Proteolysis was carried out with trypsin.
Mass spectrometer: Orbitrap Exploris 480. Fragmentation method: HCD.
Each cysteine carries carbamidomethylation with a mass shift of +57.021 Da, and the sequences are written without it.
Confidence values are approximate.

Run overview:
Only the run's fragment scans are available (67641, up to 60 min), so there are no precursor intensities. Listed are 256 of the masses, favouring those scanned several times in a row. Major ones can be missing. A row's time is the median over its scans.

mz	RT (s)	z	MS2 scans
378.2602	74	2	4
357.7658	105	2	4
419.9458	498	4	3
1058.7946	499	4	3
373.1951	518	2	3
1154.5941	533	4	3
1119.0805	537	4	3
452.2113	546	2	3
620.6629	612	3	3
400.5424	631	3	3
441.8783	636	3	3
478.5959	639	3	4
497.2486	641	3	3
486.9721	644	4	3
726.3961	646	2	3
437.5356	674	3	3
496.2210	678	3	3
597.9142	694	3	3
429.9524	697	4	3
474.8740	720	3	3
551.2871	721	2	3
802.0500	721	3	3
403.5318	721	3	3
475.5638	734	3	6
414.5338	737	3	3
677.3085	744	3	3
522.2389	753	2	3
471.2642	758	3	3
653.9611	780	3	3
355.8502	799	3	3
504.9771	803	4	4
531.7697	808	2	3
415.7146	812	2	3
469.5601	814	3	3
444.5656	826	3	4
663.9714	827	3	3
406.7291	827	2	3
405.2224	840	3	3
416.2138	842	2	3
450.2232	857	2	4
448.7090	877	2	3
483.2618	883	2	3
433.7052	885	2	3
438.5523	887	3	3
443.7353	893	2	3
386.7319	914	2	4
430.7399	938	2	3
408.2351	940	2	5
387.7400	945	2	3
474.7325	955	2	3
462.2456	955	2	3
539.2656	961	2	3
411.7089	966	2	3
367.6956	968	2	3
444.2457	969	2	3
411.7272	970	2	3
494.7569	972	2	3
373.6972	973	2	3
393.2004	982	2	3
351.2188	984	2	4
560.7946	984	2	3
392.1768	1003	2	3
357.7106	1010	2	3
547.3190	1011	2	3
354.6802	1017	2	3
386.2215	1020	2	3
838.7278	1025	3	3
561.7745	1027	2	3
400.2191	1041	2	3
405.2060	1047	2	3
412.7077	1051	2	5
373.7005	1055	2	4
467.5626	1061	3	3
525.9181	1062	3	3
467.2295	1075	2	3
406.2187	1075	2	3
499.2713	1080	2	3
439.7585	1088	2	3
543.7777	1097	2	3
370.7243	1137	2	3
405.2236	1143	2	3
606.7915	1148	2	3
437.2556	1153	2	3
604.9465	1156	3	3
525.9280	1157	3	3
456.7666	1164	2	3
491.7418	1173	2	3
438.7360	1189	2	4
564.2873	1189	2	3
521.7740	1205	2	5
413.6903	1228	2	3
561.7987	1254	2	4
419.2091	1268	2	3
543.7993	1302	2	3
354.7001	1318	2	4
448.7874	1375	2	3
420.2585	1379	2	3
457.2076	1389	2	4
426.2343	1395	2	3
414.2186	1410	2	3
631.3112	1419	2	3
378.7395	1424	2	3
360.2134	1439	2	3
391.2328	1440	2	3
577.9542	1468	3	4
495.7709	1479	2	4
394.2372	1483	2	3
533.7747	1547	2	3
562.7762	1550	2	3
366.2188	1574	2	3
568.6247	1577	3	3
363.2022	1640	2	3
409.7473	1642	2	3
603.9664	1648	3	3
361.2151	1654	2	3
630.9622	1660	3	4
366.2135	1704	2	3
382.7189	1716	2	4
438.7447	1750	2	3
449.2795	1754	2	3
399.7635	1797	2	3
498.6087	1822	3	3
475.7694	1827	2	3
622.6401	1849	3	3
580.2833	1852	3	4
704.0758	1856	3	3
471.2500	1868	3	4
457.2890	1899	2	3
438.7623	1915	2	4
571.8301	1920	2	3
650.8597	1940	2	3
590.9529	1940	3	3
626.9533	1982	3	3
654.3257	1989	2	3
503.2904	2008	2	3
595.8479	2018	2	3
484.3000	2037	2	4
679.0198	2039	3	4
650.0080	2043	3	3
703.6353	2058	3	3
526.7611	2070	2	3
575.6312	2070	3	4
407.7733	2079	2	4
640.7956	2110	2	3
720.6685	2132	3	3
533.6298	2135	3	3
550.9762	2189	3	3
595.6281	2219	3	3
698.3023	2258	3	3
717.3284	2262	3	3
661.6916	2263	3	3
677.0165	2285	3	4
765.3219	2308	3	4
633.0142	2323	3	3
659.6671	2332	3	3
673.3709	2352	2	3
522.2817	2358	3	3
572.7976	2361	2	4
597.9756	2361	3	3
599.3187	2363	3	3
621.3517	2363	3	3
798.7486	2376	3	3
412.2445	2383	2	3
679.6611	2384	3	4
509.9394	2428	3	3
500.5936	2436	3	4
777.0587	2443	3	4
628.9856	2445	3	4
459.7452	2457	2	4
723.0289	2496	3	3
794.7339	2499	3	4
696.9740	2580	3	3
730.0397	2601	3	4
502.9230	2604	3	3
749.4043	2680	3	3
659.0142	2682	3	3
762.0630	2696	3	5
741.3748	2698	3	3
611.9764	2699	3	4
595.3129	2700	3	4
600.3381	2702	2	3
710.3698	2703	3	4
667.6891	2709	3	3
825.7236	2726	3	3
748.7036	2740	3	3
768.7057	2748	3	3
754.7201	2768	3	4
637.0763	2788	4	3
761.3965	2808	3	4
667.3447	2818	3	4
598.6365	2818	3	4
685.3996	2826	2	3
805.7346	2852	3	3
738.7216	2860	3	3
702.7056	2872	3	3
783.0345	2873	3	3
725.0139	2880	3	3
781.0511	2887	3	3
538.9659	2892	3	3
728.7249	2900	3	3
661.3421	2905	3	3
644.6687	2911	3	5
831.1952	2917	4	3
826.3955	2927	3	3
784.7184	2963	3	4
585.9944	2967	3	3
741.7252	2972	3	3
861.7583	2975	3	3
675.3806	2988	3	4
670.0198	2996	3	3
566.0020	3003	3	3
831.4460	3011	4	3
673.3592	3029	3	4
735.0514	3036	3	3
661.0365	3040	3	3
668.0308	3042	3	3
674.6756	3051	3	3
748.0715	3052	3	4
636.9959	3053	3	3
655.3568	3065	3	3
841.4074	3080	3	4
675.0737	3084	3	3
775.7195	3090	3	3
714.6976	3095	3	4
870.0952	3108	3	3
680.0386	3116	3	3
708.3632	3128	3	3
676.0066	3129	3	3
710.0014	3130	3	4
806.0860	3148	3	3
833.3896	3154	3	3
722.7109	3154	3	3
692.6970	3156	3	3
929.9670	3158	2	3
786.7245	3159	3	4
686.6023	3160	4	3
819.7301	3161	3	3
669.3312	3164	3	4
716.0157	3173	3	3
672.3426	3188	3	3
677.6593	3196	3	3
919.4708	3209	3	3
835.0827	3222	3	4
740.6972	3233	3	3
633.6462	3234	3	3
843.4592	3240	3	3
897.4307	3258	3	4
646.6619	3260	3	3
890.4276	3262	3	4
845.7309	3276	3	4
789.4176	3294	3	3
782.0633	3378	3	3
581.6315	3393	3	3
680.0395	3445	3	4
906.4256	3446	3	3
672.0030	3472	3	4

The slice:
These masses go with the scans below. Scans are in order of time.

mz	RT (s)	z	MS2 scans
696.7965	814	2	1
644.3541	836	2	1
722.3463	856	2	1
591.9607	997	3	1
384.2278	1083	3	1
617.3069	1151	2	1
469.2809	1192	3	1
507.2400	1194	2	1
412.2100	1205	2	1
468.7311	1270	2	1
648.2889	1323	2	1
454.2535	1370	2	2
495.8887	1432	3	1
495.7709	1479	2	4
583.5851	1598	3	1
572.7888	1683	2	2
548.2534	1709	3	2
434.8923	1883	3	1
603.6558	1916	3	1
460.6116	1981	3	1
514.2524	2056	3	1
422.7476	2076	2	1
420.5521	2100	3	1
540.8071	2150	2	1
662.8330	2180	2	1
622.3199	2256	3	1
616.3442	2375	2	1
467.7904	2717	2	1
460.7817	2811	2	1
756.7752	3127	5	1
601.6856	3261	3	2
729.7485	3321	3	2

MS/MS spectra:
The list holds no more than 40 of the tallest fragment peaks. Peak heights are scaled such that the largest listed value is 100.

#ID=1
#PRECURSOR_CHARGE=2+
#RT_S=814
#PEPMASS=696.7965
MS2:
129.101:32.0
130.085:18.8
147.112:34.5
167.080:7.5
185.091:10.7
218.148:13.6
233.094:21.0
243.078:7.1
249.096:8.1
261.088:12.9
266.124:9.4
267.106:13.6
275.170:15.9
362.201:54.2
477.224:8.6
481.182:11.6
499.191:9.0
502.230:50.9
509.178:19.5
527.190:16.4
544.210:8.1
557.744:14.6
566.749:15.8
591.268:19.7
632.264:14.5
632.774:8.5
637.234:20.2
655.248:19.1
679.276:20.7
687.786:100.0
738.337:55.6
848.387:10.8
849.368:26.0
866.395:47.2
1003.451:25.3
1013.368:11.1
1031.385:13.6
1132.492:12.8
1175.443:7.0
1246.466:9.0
Best hit: EMEHQFNDSGAK (very strong)
Peak labels:
129.101 → y1-H2O
130.085 → y1-NH3
147.112 → y1
218.148 → y2
233.094 → a2
243.078 → b2-H2O
249.096 → int EH-H2O
261.088 → b2
266.124 → int HQ
267.106 → int EH
275.170 → y3
362.201 → y4
477.224 → y5
499.191 → a4
502.230 → y9^2+
509.178 → b4-H2O
527.190 → b4
557.744 → y10-H2O^2+
566.749 → y10^2+
591.268 → y6
632.264 → y11^2+
637.234 → b5-H2O
655.248 → b5
687.786 → prec-H2O^2+
738.337 → y7
848.387 → y8-H2O
849.368 → y8-NH3
866.395 → y8
1003.451 → y9
1013.368 → b8-H2O
1031.385 → b8
1132.492 → y10
1175.443 → b10
1246.466 → b11

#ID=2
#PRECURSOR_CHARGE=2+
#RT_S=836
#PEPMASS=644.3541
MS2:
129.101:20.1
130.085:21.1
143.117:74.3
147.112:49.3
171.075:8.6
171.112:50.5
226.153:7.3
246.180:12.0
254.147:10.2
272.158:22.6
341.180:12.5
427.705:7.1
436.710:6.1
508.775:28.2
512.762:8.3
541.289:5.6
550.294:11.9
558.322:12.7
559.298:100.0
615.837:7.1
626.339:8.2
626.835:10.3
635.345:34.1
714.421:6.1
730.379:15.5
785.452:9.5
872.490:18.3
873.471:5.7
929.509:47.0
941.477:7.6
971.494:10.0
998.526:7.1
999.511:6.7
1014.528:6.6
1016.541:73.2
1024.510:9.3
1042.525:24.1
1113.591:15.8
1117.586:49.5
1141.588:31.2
Best hit: GLTSGSARPNTVK (very strong)
Peak labels:
129.101 → y1-H2O
130.085 → y1-NH3
143.117 → a2
147.112 → y1
171.112 → b2
246.180 → y2
254.147 → b3-H2O
272.158 → b3
341.180 → b4-H2O
508.775 → y10^2+
512.762 → b11-H2O^2+
541.289 → y5-NH3
550.294 → y11-H2O^2+
558.322 → y5
559.298 → y11^2+
615.837 → y12^2+
635.345 → prec-H2O^2+
714.421 → y6
730.379 → b8
785.452 → y7
872.490 → y8
929.509 → y9
941.477 → b10
998.526 → y10-H2O
999.511 → y10-NH3
1014.528 → a11
1016.541 → y10
1024.510 → b11-H2O
1042.525 → b11
1113.591 → a12
1117.586 → y11
1141.588 → b12

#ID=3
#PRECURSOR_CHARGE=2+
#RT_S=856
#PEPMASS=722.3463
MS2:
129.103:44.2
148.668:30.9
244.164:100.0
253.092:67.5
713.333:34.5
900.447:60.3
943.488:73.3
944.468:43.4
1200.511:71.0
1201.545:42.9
Best hit: ENQEPPRDYAPK (weak)
Peak labels:
129.103 → y1-H2O
244.164 → y2
713.333 → prec-H2O^2+
943.488 → y8
1200.511 → b10

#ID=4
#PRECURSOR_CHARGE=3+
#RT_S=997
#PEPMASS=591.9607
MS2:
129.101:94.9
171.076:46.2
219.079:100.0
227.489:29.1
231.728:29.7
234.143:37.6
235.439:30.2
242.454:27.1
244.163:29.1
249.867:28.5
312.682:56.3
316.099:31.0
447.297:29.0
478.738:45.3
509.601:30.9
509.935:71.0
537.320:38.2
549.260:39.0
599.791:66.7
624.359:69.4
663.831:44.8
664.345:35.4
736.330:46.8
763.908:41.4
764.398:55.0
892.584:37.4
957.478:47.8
Best hit: DMSLKDSGSDLSHRPK via the M+1 peak (strong)
Peak labels:
129.101 → y1-H2O
219.079 → a2
244.163 → y2
312.682 → y5^2+
316.099 → b3-H2O
509.601 → y14^3+
509.935 → y14^3+ iso1
537.320 → y4
599.791 → y11^2+
624.359 → y5
663.831 → y12^2+
763.908 → y14^2+

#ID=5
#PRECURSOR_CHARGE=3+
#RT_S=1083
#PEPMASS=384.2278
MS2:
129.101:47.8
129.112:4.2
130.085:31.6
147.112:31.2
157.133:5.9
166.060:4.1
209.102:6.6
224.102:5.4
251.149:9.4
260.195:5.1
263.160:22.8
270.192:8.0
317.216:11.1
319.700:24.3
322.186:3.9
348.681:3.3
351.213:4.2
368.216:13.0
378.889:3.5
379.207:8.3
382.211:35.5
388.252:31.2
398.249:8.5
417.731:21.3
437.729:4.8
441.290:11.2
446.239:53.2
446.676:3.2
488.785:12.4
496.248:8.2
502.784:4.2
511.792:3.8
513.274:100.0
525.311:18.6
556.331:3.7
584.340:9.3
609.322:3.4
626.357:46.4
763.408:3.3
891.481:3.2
Best hit: RLQDLHAGLK (very strong)
Peak labels:
129.101 → y1-H2O
129.112 → a1
130.085 → y1-NH3
147.112 → y1
209.102 → int HA
251.149 → int LH
260.195 → y2
263.160 → y5^2+
270.192 → b2
317.216 → y3
319.700 → y6^2+
322.186 → int LHA
379.207 → int LHAG
382.211 → b6^2+
388.252 → y4
398.249 → b3
417.731 → b7^2+
437.729 → b8-NH3^2+
446.239 → b8^2+
496.248 → b4-NH3
502.784 → b9^2+
513.274 → b4
525.311 → y5
626.357 → b5
763.408 → b6
891.481 → b8

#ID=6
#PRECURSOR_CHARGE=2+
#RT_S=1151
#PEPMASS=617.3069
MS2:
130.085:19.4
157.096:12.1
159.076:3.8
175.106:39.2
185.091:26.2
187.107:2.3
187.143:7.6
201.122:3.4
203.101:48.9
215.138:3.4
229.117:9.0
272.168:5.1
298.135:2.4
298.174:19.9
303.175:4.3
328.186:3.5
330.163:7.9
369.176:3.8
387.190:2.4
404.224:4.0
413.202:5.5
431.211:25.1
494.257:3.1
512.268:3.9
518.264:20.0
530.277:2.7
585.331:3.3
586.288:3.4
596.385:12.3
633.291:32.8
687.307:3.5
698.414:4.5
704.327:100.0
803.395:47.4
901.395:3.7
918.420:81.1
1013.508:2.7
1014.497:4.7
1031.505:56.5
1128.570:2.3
Best hit: TTLDVADNTGAR (very strong)
Peak labels:
159.076 → int TG
175.106 → a2
185.091 → b2-H2O
187.143 → int TL-CO
201.122 → int LD-CO
203.101 → b2
215.138 → int TL
229.117 → int LD
298.174 → b3-H2O
303.175 → y3
328.186 → int LDV
330.163 → int TLD
404.224 → y4
413.202 → b4-H2O
431.211 → b4
512.268 → b5-H2O
518.264 → y5
530.277 → b5
633.291 → y6
687.307 → y7-NH3
704.327 → y7
803.395 → y8
901.395 → y9-NH3
918.420 → y9
1031.505 → y10

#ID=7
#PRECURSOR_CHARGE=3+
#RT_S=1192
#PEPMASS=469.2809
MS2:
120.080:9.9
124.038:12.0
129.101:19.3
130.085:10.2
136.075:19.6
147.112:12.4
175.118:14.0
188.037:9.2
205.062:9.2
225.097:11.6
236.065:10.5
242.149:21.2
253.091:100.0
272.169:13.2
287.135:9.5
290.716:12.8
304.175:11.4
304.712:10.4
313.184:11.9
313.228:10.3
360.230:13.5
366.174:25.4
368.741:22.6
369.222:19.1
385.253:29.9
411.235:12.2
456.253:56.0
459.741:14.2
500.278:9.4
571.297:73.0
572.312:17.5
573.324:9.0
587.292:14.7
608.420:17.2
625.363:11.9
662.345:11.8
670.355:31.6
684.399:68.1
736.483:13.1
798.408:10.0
Best hit: KRPLLQVDSPPR (very strong)
Peak labels:
175.118 → y1
272.169 → y2
304.712 → b5^2+
360.230 → b6-NH3^2+
368.741 → b6^2+
369.222 → y3
456.253 → y4
608.420 → b5
670.355 → y6
736.483 → b6
798.408 → y7

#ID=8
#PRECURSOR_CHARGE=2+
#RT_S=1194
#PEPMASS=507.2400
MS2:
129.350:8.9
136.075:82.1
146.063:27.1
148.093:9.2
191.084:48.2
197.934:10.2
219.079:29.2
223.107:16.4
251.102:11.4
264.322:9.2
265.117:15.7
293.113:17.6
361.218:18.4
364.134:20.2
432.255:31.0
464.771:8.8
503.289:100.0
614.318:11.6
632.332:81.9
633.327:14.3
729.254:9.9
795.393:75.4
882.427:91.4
Best hit: MSYEAAVSR (very strong)
Peak labels:
136.075 → Y immonium
191.084 → a2
219.079 → b2
223.107 → int SY-CO
251.102 → int SY
265.117 → int YE-CO
293.113 → int YE
361.218 → y3
364.134 → b3-H2O
432.255 → y4
503.289 → y5
614.318 → y6-H2O
632.332 → y6
795.393 → y7
882.427 → y8

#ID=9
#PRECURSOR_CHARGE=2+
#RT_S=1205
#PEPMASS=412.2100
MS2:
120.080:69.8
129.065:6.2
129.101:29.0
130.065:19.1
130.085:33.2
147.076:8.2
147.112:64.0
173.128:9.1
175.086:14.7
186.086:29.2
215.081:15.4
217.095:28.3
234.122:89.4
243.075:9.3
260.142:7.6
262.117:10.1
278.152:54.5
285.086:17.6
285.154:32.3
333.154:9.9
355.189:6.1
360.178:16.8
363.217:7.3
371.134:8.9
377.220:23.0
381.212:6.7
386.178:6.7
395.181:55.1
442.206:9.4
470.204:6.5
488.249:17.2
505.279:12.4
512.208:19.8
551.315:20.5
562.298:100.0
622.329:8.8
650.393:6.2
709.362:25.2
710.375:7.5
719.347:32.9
Best hit: NFGQVMK (very strong)
Peak labels:
120.080 → F immonium
129.101 → y1-H2O
130.085 → y1-NH3
147.112 → y1
186.086 → int GQ
234.122 → a2
260.142 → y2-H2O
262.117 → b2
278.152 → y2
285.154 → int GQV
333.154 → int FGQ
355.189 → y6^2+
377.220 → y3
488.249 → y4-NH3
505.279 → y4
562.298 → y5
709.362 → y6

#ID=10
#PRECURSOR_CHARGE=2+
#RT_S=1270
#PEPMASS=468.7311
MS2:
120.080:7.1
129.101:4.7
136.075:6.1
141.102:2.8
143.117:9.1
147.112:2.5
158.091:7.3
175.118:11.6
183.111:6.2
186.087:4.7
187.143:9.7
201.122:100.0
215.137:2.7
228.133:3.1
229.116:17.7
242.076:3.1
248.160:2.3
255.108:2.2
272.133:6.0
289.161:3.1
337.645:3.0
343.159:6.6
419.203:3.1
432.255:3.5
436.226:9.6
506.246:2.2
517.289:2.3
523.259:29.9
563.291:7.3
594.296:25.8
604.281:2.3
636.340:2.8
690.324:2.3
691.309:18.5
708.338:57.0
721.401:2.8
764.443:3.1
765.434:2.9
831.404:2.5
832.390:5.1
Best hit: DLNASFNR (very strong)
Peak labels:
120.080 → F immonium
158.091 → y1-NH3
175.118 → y1
186.087 → int NA
201.122 → a2
228.133 → int LN
229.116 → b2
272.133 → y2-NH3
289.161 → y2
343.159 → b3
419.203 → y3-NH3
436.226 → y3
523.259 → y4
594.296 → y5
690.324 → y6-H2O
691.309 → y6-NH3
708.338 → y6

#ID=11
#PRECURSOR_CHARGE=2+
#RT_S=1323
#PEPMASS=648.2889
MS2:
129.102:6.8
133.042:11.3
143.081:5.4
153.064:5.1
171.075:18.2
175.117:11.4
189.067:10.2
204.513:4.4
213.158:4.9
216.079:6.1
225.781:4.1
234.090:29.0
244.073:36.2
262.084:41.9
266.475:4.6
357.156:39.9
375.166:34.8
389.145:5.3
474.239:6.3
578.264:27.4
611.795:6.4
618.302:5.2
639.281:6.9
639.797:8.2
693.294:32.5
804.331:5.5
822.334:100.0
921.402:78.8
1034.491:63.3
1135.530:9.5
Best hit: CTLVEDACATR (very strong)
Peak labels:
133.042 → a1
175.117 → y1
213.158 → int LV
234.090 → a2
244.073 → b2-H2O
262.084 → b2
357.156 → b3-H2O
375.166 → b3
474.239 → b4
578.264 → y5
639.281 → prec-H2O^2+
693.294 → y6
804.331 → y7-H2O
822.334 → y7
921.402 → y8
1034.491 → y9
1135.530 → y10

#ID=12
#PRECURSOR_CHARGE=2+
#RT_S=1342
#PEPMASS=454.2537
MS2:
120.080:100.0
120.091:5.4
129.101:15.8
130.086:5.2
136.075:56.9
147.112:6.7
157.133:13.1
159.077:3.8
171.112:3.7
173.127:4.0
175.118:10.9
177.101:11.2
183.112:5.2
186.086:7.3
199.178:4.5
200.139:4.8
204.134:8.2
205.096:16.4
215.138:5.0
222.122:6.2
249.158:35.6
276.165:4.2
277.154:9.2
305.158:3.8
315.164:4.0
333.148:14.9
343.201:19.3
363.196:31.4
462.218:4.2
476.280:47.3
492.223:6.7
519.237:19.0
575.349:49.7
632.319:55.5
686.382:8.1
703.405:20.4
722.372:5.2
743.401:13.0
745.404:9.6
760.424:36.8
Best hit: FGQVLSTR (very strong)
Peak labels:
120.080 → F immonium
175.118 → y1
177.101 → a2
186.086 → int GQ
205.096 → b2
276.165 → y2
305.158 → a3
343.201 → y6-H2O^2+
363.196 → y3
476.280 → y4
575.349 → y5
686.382 → y6-NH3
703.405 → y6
743.401 → y7-NH3
760.424 → y7

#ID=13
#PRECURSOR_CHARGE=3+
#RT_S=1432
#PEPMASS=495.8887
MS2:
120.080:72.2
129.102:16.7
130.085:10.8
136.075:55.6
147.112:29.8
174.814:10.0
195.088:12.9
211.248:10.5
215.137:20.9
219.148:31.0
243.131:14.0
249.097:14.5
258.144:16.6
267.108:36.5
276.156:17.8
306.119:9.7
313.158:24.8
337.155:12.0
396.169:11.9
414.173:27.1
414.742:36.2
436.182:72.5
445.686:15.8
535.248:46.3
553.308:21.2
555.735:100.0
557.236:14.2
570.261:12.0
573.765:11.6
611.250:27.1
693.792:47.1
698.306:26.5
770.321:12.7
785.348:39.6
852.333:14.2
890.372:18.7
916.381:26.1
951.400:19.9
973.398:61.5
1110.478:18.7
Best hit: VFEHGMSYVCEK (very strong)
Peak labels:
120.080 → F immonium
129.102 → y1-H2O
130.085 → y1-NH3
136.075 → Y immonium
147.112 → y1
195.088 → int HG
219.148 → a2
249.097 → int EH-H2O
258.144 → y2-H2O
267.108 → int EH
276.156 → y2
414.173 → int FEH
436.182 → y3
535.248 → y4
555.735 → y9^2+
570.261 → b5
611.250 → y10-H2O^2+
693.792 → y11^2+
698.306 → y5
770.321 → b7-H2O
785.348 → y6
916.381 → y7
951.400 → b8
973.398 → y8
1110.478 → y9

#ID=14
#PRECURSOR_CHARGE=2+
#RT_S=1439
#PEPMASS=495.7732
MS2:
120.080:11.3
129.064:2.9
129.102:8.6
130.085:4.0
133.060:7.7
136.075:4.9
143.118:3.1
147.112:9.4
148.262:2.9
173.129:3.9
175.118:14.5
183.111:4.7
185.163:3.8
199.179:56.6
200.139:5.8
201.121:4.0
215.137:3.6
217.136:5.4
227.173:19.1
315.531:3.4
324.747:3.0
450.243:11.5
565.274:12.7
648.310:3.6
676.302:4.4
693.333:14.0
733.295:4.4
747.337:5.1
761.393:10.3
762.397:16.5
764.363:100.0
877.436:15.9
Best hit: LIAQDFQR (very strong)
Peak labels:
120.080 → F immonium
175.118 → y1
199.179 → a2
227.173 → b2
450.243 → y3
565.274 → y4
676.302 → y5-NH3
693.333 → y5
747.337 → y6-NH3
764.363 → y6
877.436 → y7

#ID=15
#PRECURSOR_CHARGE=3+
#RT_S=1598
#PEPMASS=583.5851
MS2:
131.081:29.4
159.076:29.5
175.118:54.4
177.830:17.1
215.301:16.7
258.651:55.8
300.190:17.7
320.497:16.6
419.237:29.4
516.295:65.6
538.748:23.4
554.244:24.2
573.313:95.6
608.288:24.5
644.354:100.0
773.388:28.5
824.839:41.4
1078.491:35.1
Best hit: TGDEMHTGM[Oxidation]EAGPMLR (very strong)
Peak labels:
131.081 → a2
159.076 → b2
175.118 → y1
258.651 → y4^2+
419.237 → y3
516.295 → y4
573.313 → y5
608.288 → y11^2+
644.354 → y6
773.388 → y7
1078.491 → y10

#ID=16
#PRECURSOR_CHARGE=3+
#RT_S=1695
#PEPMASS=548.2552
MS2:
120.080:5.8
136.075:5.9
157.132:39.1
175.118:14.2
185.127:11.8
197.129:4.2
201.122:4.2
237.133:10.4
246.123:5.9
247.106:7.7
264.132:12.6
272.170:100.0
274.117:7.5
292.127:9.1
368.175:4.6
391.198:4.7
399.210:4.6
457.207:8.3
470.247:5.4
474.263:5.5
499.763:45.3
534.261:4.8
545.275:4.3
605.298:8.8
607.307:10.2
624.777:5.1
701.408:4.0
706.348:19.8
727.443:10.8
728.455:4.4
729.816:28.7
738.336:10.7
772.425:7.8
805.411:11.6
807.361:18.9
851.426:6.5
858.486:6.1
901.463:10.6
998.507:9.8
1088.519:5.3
Best hit: ALGGGCEFIMHASHR (very strong)
Peak labels:
120.080 → F immonium
157.132 → a2
175.118 → y1
185.127 → b2
399.210 → y3
470.247 → y4
499.763 → y8^2+
607.307 → y5
729.816 → y13^2+
738.336 → y6
851.426 → y7
998.507 → y8

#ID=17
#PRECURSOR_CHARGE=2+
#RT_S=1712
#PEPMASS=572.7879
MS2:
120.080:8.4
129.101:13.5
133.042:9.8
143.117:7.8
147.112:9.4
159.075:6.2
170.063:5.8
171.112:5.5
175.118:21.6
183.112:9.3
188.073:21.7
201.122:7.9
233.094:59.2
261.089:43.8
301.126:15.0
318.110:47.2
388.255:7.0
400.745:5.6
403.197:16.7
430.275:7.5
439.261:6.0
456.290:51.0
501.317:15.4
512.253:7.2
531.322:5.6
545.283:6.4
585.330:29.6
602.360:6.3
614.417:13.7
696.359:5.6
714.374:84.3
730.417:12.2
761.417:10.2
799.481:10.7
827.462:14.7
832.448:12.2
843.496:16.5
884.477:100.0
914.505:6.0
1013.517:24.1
Best hit: MEGIEEPLAR (very strong)
Peak labels:
143.117 → int GI-CO
171.112 → int GI
175.118 → y1
233.094 → a2
261.089 → b2
318.110 → b3
439.261 → y4-NH3
456.290 → y4
585.330 → y5
696.359 → y6-H2O
714.374 → y6
827.462 → y7
884.477 → y8
1013.517 → y9

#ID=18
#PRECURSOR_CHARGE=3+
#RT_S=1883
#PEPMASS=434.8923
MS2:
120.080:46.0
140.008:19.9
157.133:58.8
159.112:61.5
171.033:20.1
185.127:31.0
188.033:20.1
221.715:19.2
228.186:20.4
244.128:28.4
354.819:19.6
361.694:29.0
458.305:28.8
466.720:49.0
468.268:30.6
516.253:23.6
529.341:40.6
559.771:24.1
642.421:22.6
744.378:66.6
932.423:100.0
Best hit: IASVGMFEHVGR (strong)
Peak labels:
120.080 → F immonium
157.133 → a2
185.127 → b2
244.128 → int SVG
466.720 → y8^2+
468.268 → y4
516.253 → y9^2+
559.771 → y10^2+
744.378 → y6
932.423 → y8

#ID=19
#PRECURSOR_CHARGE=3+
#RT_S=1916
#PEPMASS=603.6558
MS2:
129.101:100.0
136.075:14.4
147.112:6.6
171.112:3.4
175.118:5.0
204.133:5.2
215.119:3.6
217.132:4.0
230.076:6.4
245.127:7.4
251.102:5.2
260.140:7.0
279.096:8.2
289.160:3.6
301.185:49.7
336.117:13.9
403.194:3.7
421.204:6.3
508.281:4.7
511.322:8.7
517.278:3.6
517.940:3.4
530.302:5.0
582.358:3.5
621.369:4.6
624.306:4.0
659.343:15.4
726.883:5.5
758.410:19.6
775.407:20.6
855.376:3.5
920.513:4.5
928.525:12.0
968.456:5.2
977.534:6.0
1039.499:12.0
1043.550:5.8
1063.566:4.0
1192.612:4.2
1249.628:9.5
Best hit: MKPFIEHCALAPLPGK (very strong)
Peak labels:
129.101 → y1-H2O
147.112 → y1
204.133 → y2
260.140 → b2
301.185 → y3
511.322 → y5
517.278 → y14^3+
582.358 → y6
624.306 → int PFIEH
726.883 → y13^2+
775.407 → y14^2+
1063.566 → y10
1192.612 → y11

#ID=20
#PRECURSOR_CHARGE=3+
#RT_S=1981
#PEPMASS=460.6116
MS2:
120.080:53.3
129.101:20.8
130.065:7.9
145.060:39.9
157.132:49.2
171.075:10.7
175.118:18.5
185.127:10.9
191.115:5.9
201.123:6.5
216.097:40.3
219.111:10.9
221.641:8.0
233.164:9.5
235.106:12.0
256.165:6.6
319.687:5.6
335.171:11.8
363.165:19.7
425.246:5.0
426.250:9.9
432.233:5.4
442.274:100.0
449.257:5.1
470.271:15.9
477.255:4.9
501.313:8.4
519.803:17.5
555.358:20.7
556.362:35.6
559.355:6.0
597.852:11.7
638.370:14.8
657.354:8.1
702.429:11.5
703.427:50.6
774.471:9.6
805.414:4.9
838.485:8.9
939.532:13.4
Best hit: AIGVVTSLHAAALR via the M+1 peak (very strong)
Peak labels:
157.132 → a2
175.118 → y1
185.127 → b2
256.165 → int GVV
319.687 → y6^2+
470.271 → y9^2+
501.313 → y5
519.803 → y10^2+
597.852 → y12^2+
638.370 → y6
838.485 → y8
939.532 → y9

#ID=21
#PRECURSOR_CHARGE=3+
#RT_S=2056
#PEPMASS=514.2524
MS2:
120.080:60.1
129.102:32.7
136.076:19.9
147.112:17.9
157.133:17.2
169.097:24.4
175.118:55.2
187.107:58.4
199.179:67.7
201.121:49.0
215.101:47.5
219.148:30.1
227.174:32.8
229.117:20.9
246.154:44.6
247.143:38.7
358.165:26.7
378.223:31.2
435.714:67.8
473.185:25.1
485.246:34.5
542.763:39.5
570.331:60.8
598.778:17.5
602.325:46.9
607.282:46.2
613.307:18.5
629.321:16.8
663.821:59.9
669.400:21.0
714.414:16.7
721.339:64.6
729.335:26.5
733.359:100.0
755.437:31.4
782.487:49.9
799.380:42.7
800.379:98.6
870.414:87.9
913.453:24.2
Best hit: VDLEDVHMNIEAR (very strong)
Peak labels:
175.118 → y1
187.107 → a2
201.121 → int DL-CO
215.101 → b2
229.117 → int DL
246.154 → y2
358.165 → y3-NH3
435.714 → y7^2+
473.185 → int DLED
485.246 → y8^2+
542.763 → y9^2+
598.778 → y10-NH3^2+
602.325 → y5
607.282 → y10^2+
663.821 → y11^2+
721.339 → y12^2+
733.359 → y6
870.414 → y7

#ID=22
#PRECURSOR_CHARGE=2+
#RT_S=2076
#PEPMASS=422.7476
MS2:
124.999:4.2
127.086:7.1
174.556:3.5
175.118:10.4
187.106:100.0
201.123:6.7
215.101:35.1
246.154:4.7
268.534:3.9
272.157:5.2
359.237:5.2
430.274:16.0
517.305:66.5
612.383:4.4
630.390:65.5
Best hit: DVLSALAR (very strong)
Peak labels:
175.118 → y1
187.106 → a2
201.123 → int LS
215.101 → b2
246.154 → y2
272.157 → int LSA
359.237 → y3
430.274 → y4
517.305 → y5
612.383 → y6-H2O
630.390 → y6

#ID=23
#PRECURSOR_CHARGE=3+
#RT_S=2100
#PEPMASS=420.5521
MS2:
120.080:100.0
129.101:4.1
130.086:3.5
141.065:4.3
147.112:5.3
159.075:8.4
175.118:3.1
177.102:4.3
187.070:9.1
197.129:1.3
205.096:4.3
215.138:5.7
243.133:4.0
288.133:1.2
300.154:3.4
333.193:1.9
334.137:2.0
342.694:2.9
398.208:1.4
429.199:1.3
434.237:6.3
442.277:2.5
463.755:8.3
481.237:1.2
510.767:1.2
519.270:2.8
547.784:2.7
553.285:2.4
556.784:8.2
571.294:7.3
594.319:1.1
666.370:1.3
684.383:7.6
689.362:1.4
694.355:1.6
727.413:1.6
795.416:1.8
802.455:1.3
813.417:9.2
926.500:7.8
Best hit: FGELEIHTWK (very strong)
Peak labels:
120.080 → F immonium
129.101 → y1-H2O
130.086 → y1-NH3
147.112 → y1
159.075 → int GE-CO
177.102 → a2
187.070 → int GE
205.096 → b2
215.138 → int EL-CO
243.133 → int EL
288.133 → int TW
300.154 → int GEL
333.193 → y2
334.137 → b3
342.694 → y5^2+
398.208 → y6-H2O^2+
434.237 → y3
463.755 → y7^2+
481.237 → int EIHT
519.270 → y8-H2O^2+
547.784 → y9-H2O^2+
553.285 → y4-H2O
556.784 → y9^2+
571.294 → y4
666.370 → y5-H2O
684.383 → y5
795.416 → y6-H2O
813.417 → y6
926.500 → y7

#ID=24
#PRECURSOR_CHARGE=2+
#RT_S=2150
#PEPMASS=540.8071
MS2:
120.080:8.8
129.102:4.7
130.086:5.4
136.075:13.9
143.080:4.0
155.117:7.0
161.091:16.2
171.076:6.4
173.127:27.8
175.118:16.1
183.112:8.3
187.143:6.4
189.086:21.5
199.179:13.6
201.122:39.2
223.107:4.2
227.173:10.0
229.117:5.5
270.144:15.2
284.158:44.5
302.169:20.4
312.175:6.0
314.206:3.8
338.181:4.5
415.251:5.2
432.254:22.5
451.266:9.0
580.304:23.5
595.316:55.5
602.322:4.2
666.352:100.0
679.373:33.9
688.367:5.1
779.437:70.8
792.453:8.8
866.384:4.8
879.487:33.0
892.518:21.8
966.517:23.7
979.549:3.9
Best hit: TSLLAYGSLR (very strong)
Peak labels:
136.075 → Y immonium
161.091 → a2
171.076 → b2-H2O
173.127 → int SL-CO
175.118 → y1
183.112 → int SL-H2O
189.086 → b2
199.179 → int LL-CO
201.122 → int SL
227.173 → int LL
284.158 → b3-H2O
302.169 → b3
314.206 → int SLL
415.251 → b4
432.254 → y4
595.316 → y5
666.352 → y6
688.367 → b7-H2O
779.437 → y7
892.518 → y8
979.549 → y9

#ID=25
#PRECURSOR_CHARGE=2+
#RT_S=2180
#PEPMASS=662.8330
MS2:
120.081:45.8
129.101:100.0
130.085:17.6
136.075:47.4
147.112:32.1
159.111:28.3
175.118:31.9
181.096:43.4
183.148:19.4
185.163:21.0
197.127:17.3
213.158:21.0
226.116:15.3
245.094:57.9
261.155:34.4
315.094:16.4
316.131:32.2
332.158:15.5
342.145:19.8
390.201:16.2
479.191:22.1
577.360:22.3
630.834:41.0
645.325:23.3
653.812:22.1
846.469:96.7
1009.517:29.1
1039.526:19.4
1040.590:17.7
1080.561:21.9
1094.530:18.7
Best hit: M[Oxidation]PAYPFLVENK (very strong)
Peak labels:
120.081 → F immonium
129.101 → y1-H2O
130.085 → y1-NH3
136.075 → Y immonium
147.112 → y1
181.096 → b2-CH4SO
185.163 → int LV-CO
213.158 → int LV
245.094 → b2
261.155 → y2
316.131 → b3
332.158 → int PAY
390.201 → y3
479.191 → b4
630.834 → prec-CH4SO^2+
846.469 → y7
1009.517 → y8
1080.561 → y9

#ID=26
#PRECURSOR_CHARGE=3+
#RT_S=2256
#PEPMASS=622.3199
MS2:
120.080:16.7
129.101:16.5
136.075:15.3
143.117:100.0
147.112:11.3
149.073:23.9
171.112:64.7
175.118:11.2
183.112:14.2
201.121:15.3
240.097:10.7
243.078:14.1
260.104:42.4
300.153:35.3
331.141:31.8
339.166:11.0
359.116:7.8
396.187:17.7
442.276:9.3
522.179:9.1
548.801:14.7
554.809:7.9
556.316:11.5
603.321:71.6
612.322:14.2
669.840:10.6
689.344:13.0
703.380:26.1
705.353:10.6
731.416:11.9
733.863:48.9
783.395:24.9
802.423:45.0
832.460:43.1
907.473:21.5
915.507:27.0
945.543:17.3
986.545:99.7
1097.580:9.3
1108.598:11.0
Best hit: GLEVGADDYITKPFSPR (very strong)
Peak labels:
120.080 → F immonium
136.075 → Y immonium
143.117 → a2
171.112 → b2
175.118 → y1
300.153 → b3
359.116 → int GADD
554.809 → y9^2+
603.321 → y5
612.322 → y10^2+
669.840 → y11^2+
705.353 → y12^2+
731.416 → y6
733.863 → y13^2+
783.395 → y14^2+
832.460 → y7
945.543 → y8
1108.598 → y9

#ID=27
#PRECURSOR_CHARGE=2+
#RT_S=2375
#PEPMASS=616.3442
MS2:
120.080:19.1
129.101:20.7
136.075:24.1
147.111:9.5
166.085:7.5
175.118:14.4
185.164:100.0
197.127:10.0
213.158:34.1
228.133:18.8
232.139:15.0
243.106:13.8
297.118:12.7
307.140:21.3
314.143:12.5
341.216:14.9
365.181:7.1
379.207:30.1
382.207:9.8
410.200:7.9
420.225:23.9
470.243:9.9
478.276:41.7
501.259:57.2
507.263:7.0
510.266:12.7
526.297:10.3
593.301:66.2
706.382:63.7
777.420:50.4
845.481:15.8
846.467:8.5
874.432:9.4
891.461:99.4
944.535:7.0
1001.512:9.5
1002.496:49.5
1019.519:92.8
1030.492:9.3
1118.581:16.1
Best hit: IVQNALDVFGR (very strong)
Peak labels:
120.080 → F immonium
175.118 → y1
185.164 → a2
213.158 → b2
228.133 → int VQ
232.139 → y2
243.106 → int QN
314.143 → int QNA
341.216 → b3
379.207 → y3
478.276 → y4
501.259 → y9-H2O^2+
510.266 → y9^2+
526.297 → b5
593.301 → y5
706.382 → y6
777.420 → y7
874.432 → y8-NH3
891.461 → y8
1001.512 → y9-H2O
1002.496 → y9-NH3
1019.519 → y9
1118.581 → y10

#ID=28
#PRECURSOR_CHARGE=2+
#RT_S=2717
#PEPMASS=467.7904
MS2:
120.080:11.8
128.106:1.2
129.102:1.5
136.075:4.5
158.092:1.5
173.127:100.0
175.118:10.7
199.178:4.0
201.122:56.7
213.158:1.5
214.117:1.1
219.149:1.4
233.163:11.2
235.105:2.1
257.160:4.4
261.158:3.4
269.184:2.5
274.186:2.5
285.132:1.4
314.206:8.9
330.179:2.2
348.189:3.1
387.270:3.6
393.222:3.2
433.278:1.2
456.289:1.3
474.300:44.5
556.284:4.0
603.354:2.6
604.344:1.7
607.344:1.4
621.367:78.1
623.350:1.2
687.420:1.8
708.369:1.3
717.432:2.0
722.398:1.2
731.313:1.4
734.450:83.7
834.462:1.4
Best hit: SLLFSIVR (very strong)
Peak labels:
120.080 → F immonium
158.092 → y1-NH3
173.127 → a2
175.118 → y1
201.122 → b2
213.158 → int IV
233.163 → int LF-CO
235.105 → int FS
257.160 → y2-NH3
261.158 → int LF
274.186 → y2
314.206 → b3
330.179 → int LFS-H2O
348.189 → int LFS
387.270 → y3
456.289 → y4-H2O
474.300 → y4
603.354 → y5-H2O
604.344 → y5-NH3
621.367 → y5
734.450 → y6

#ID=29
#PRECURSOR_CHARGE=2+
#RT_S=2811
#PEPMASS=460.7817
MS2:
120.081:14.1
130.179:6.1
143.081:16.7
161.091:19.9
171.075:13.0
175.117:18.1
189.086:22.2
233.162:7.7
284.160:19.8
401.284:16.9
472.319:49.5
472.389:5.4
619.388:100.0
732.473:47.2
Best hit: STLFALLR (very strong)
Peak labels:
120.081 → F immonium
161.091 → a2
171.075 → b2-H2O
175.117 → y1
189.086 → b2
284.160 → b3-H2O
401.284 → y3
472.319 → y4
619.388 → y5
732.473 → y6

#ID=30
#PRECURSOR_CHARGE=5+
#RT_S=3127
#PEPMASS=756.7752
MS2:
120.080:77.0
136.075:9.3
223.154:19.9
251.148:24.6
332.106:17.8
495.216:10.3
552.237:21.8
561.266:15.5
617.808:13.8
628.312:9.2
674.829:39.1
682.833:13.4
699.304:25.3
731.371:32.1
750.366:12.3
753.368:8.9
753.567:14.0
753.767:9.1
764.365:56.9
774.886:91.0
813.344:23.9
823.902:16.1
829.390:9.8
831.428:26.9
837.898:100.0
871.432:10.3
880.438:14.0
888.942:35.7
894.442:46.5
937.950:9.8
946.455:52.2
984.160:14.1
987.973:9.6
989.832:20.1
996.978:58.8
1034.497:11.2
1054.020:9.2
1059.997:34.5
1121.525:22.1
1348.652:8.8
Best hit: HIEDGFNPGARIGYFLTDDLSLNLSYDKTNHTR (very strong)
Peak labels:
120.080 → F immonium
136.075 → Y immonium
223.154 → a2
251.148 → b2
332.106 → int TDD
495.216 → b4
552.237 → b5
561.266 → y9^2+
617.808 → y10^2+
628.312 → y5
674.829 → y11^2+
682.833 → b13^2+
699.304 → b6
731.371 → y12^2+
753.368 → prec-NH3^5+
753.567 → prec-NH3^5+ iso1
753.767 → prec-NH3^5+ iso2
764.365 → b14^2+
774.886 → y13^2+
813.344 → b7
829.390 → b15-NH3^2+
831.428 → y14^2+
837.898 → b15^2+
871.432 → y7
888.942 → y15^2+
894.442 → b16^2+
937.950 → y16-NH3^2+
946.455 → y16^2+
987.973 → y17-H2O^2+
989.832 → y26^3+
996.978 → y17^2+
1034.497 → y8
1059.997 → b19^2+
1121.525 → y9
1348.652 → y11

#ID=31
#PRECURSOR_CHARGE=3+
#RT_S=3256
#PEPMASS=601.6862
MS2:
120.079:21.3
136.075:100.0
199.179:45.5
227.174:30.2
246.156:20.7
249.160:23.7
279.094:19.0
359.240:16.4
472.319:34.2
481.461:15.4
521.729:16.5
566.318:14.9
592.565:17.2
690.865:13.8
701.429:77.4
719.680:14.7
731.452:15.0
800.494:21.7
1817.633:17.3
Best hit: ILILDYGSQVTQLIAR (strong)
Peak labels:
136.075 → Y immonium
199.179 → a2
227.174 → b2
246.156 → y2
279.094 → int DY
359.240 → y3
472.319 → y4
701.429 → y6
800.494 → y7

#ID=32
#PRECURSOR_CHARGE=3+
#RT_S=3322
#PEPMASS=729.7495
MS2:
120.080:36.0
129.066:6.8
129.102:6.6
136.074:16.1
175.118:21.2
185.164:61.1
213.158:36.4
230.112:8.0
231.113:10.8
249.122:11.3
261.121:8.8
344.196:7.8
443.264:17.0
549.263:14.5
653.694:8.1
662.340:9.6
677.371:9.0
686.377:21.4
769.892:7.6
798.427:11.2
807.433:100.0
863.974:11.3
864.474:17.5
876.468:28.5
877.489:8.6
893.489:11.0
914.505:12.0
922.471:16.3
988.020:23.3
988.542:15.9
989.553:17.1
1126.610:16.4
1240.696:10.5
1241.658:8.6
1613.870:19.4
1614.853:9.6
Best hit: IVFTIPYLNHLTIIGTTDR (strong)
Peak labels:
120.080 → F immonium
136.074 → Y immonium
175.118 → y1
185.164 → a2
213.158 → b2
231.113 → int FT-H2O
249.122 → int FT
261.121 → int PY
443.264 → b4-H2O
549.263 → y5
662.340 → y6
677.371 → y12^2+
798.427 → y14-H2O^2+
807.433 → y14^2+
863.974 → y15^2+
864.474 → y15^2+ iso1
876.468 → y8
914.505 → y16^2+
988.020 → y17^2+
989.553 → y9
1126.610 → y10
1613.870 → y14

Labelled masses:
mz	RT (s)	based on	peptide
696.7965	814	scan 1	EMEHQFNDSGAK
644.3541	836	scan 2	GLTSGSARPNTVK
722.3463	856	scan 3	ENQEPPRDYAPK (uncertain)
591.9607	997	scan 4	DMSLKDSGSDLSHRPK via the M+1 peak
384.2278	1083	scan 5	RLQDLHAGLK
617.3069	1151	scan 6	TTLDVADNTGAR
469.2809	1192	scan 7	KRPLLQVDSPPR
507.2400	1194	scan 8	MSYEAAVSR
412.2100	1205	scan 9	NFGQVMK
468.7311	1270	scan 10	DLNASFNR
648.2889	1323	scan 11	CTLVEDACATR
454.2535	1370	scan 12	FGQVLSTR
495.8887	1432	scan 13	VFEHGMSYVCEK
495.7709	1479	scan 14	LIAQDFQR
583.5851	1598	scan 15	TGDEMHTGM[Oxidation]EAGPMLR
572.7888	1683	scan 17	MEGIEEPLAR
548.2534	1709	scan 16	ALGGGCEFIMHASHR
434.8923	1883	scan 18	IASVGMFEHVGR
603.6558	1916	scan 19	MKPFIEHCALAPLPGK
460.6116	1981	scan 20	AIGVVTSLHAAALR via the M+1 peak
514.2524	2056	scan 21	VDLEDVHMNIEAR
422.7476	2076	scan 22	DVLSALAR
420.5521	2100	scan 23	FGELEIHTWK
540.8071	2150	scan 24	TSLLAYGSLR
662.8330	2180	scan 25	M[Oxidation]PAYPFLVENK
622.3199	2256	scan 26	GLEVGADDYITKPFSPR
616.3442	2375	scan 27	IVQNALDVFGR
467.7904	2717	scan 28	SLLFSIVR
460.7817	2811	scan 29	STLFALLR
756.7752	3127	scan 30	HIEDGFNPGARIGYFLTDDLSLNLSYDKTNHTR
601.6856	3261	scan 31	ILILDYGSQVTQLIAR
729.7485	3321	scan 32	IVFTIPYLNHLTIIGTTDR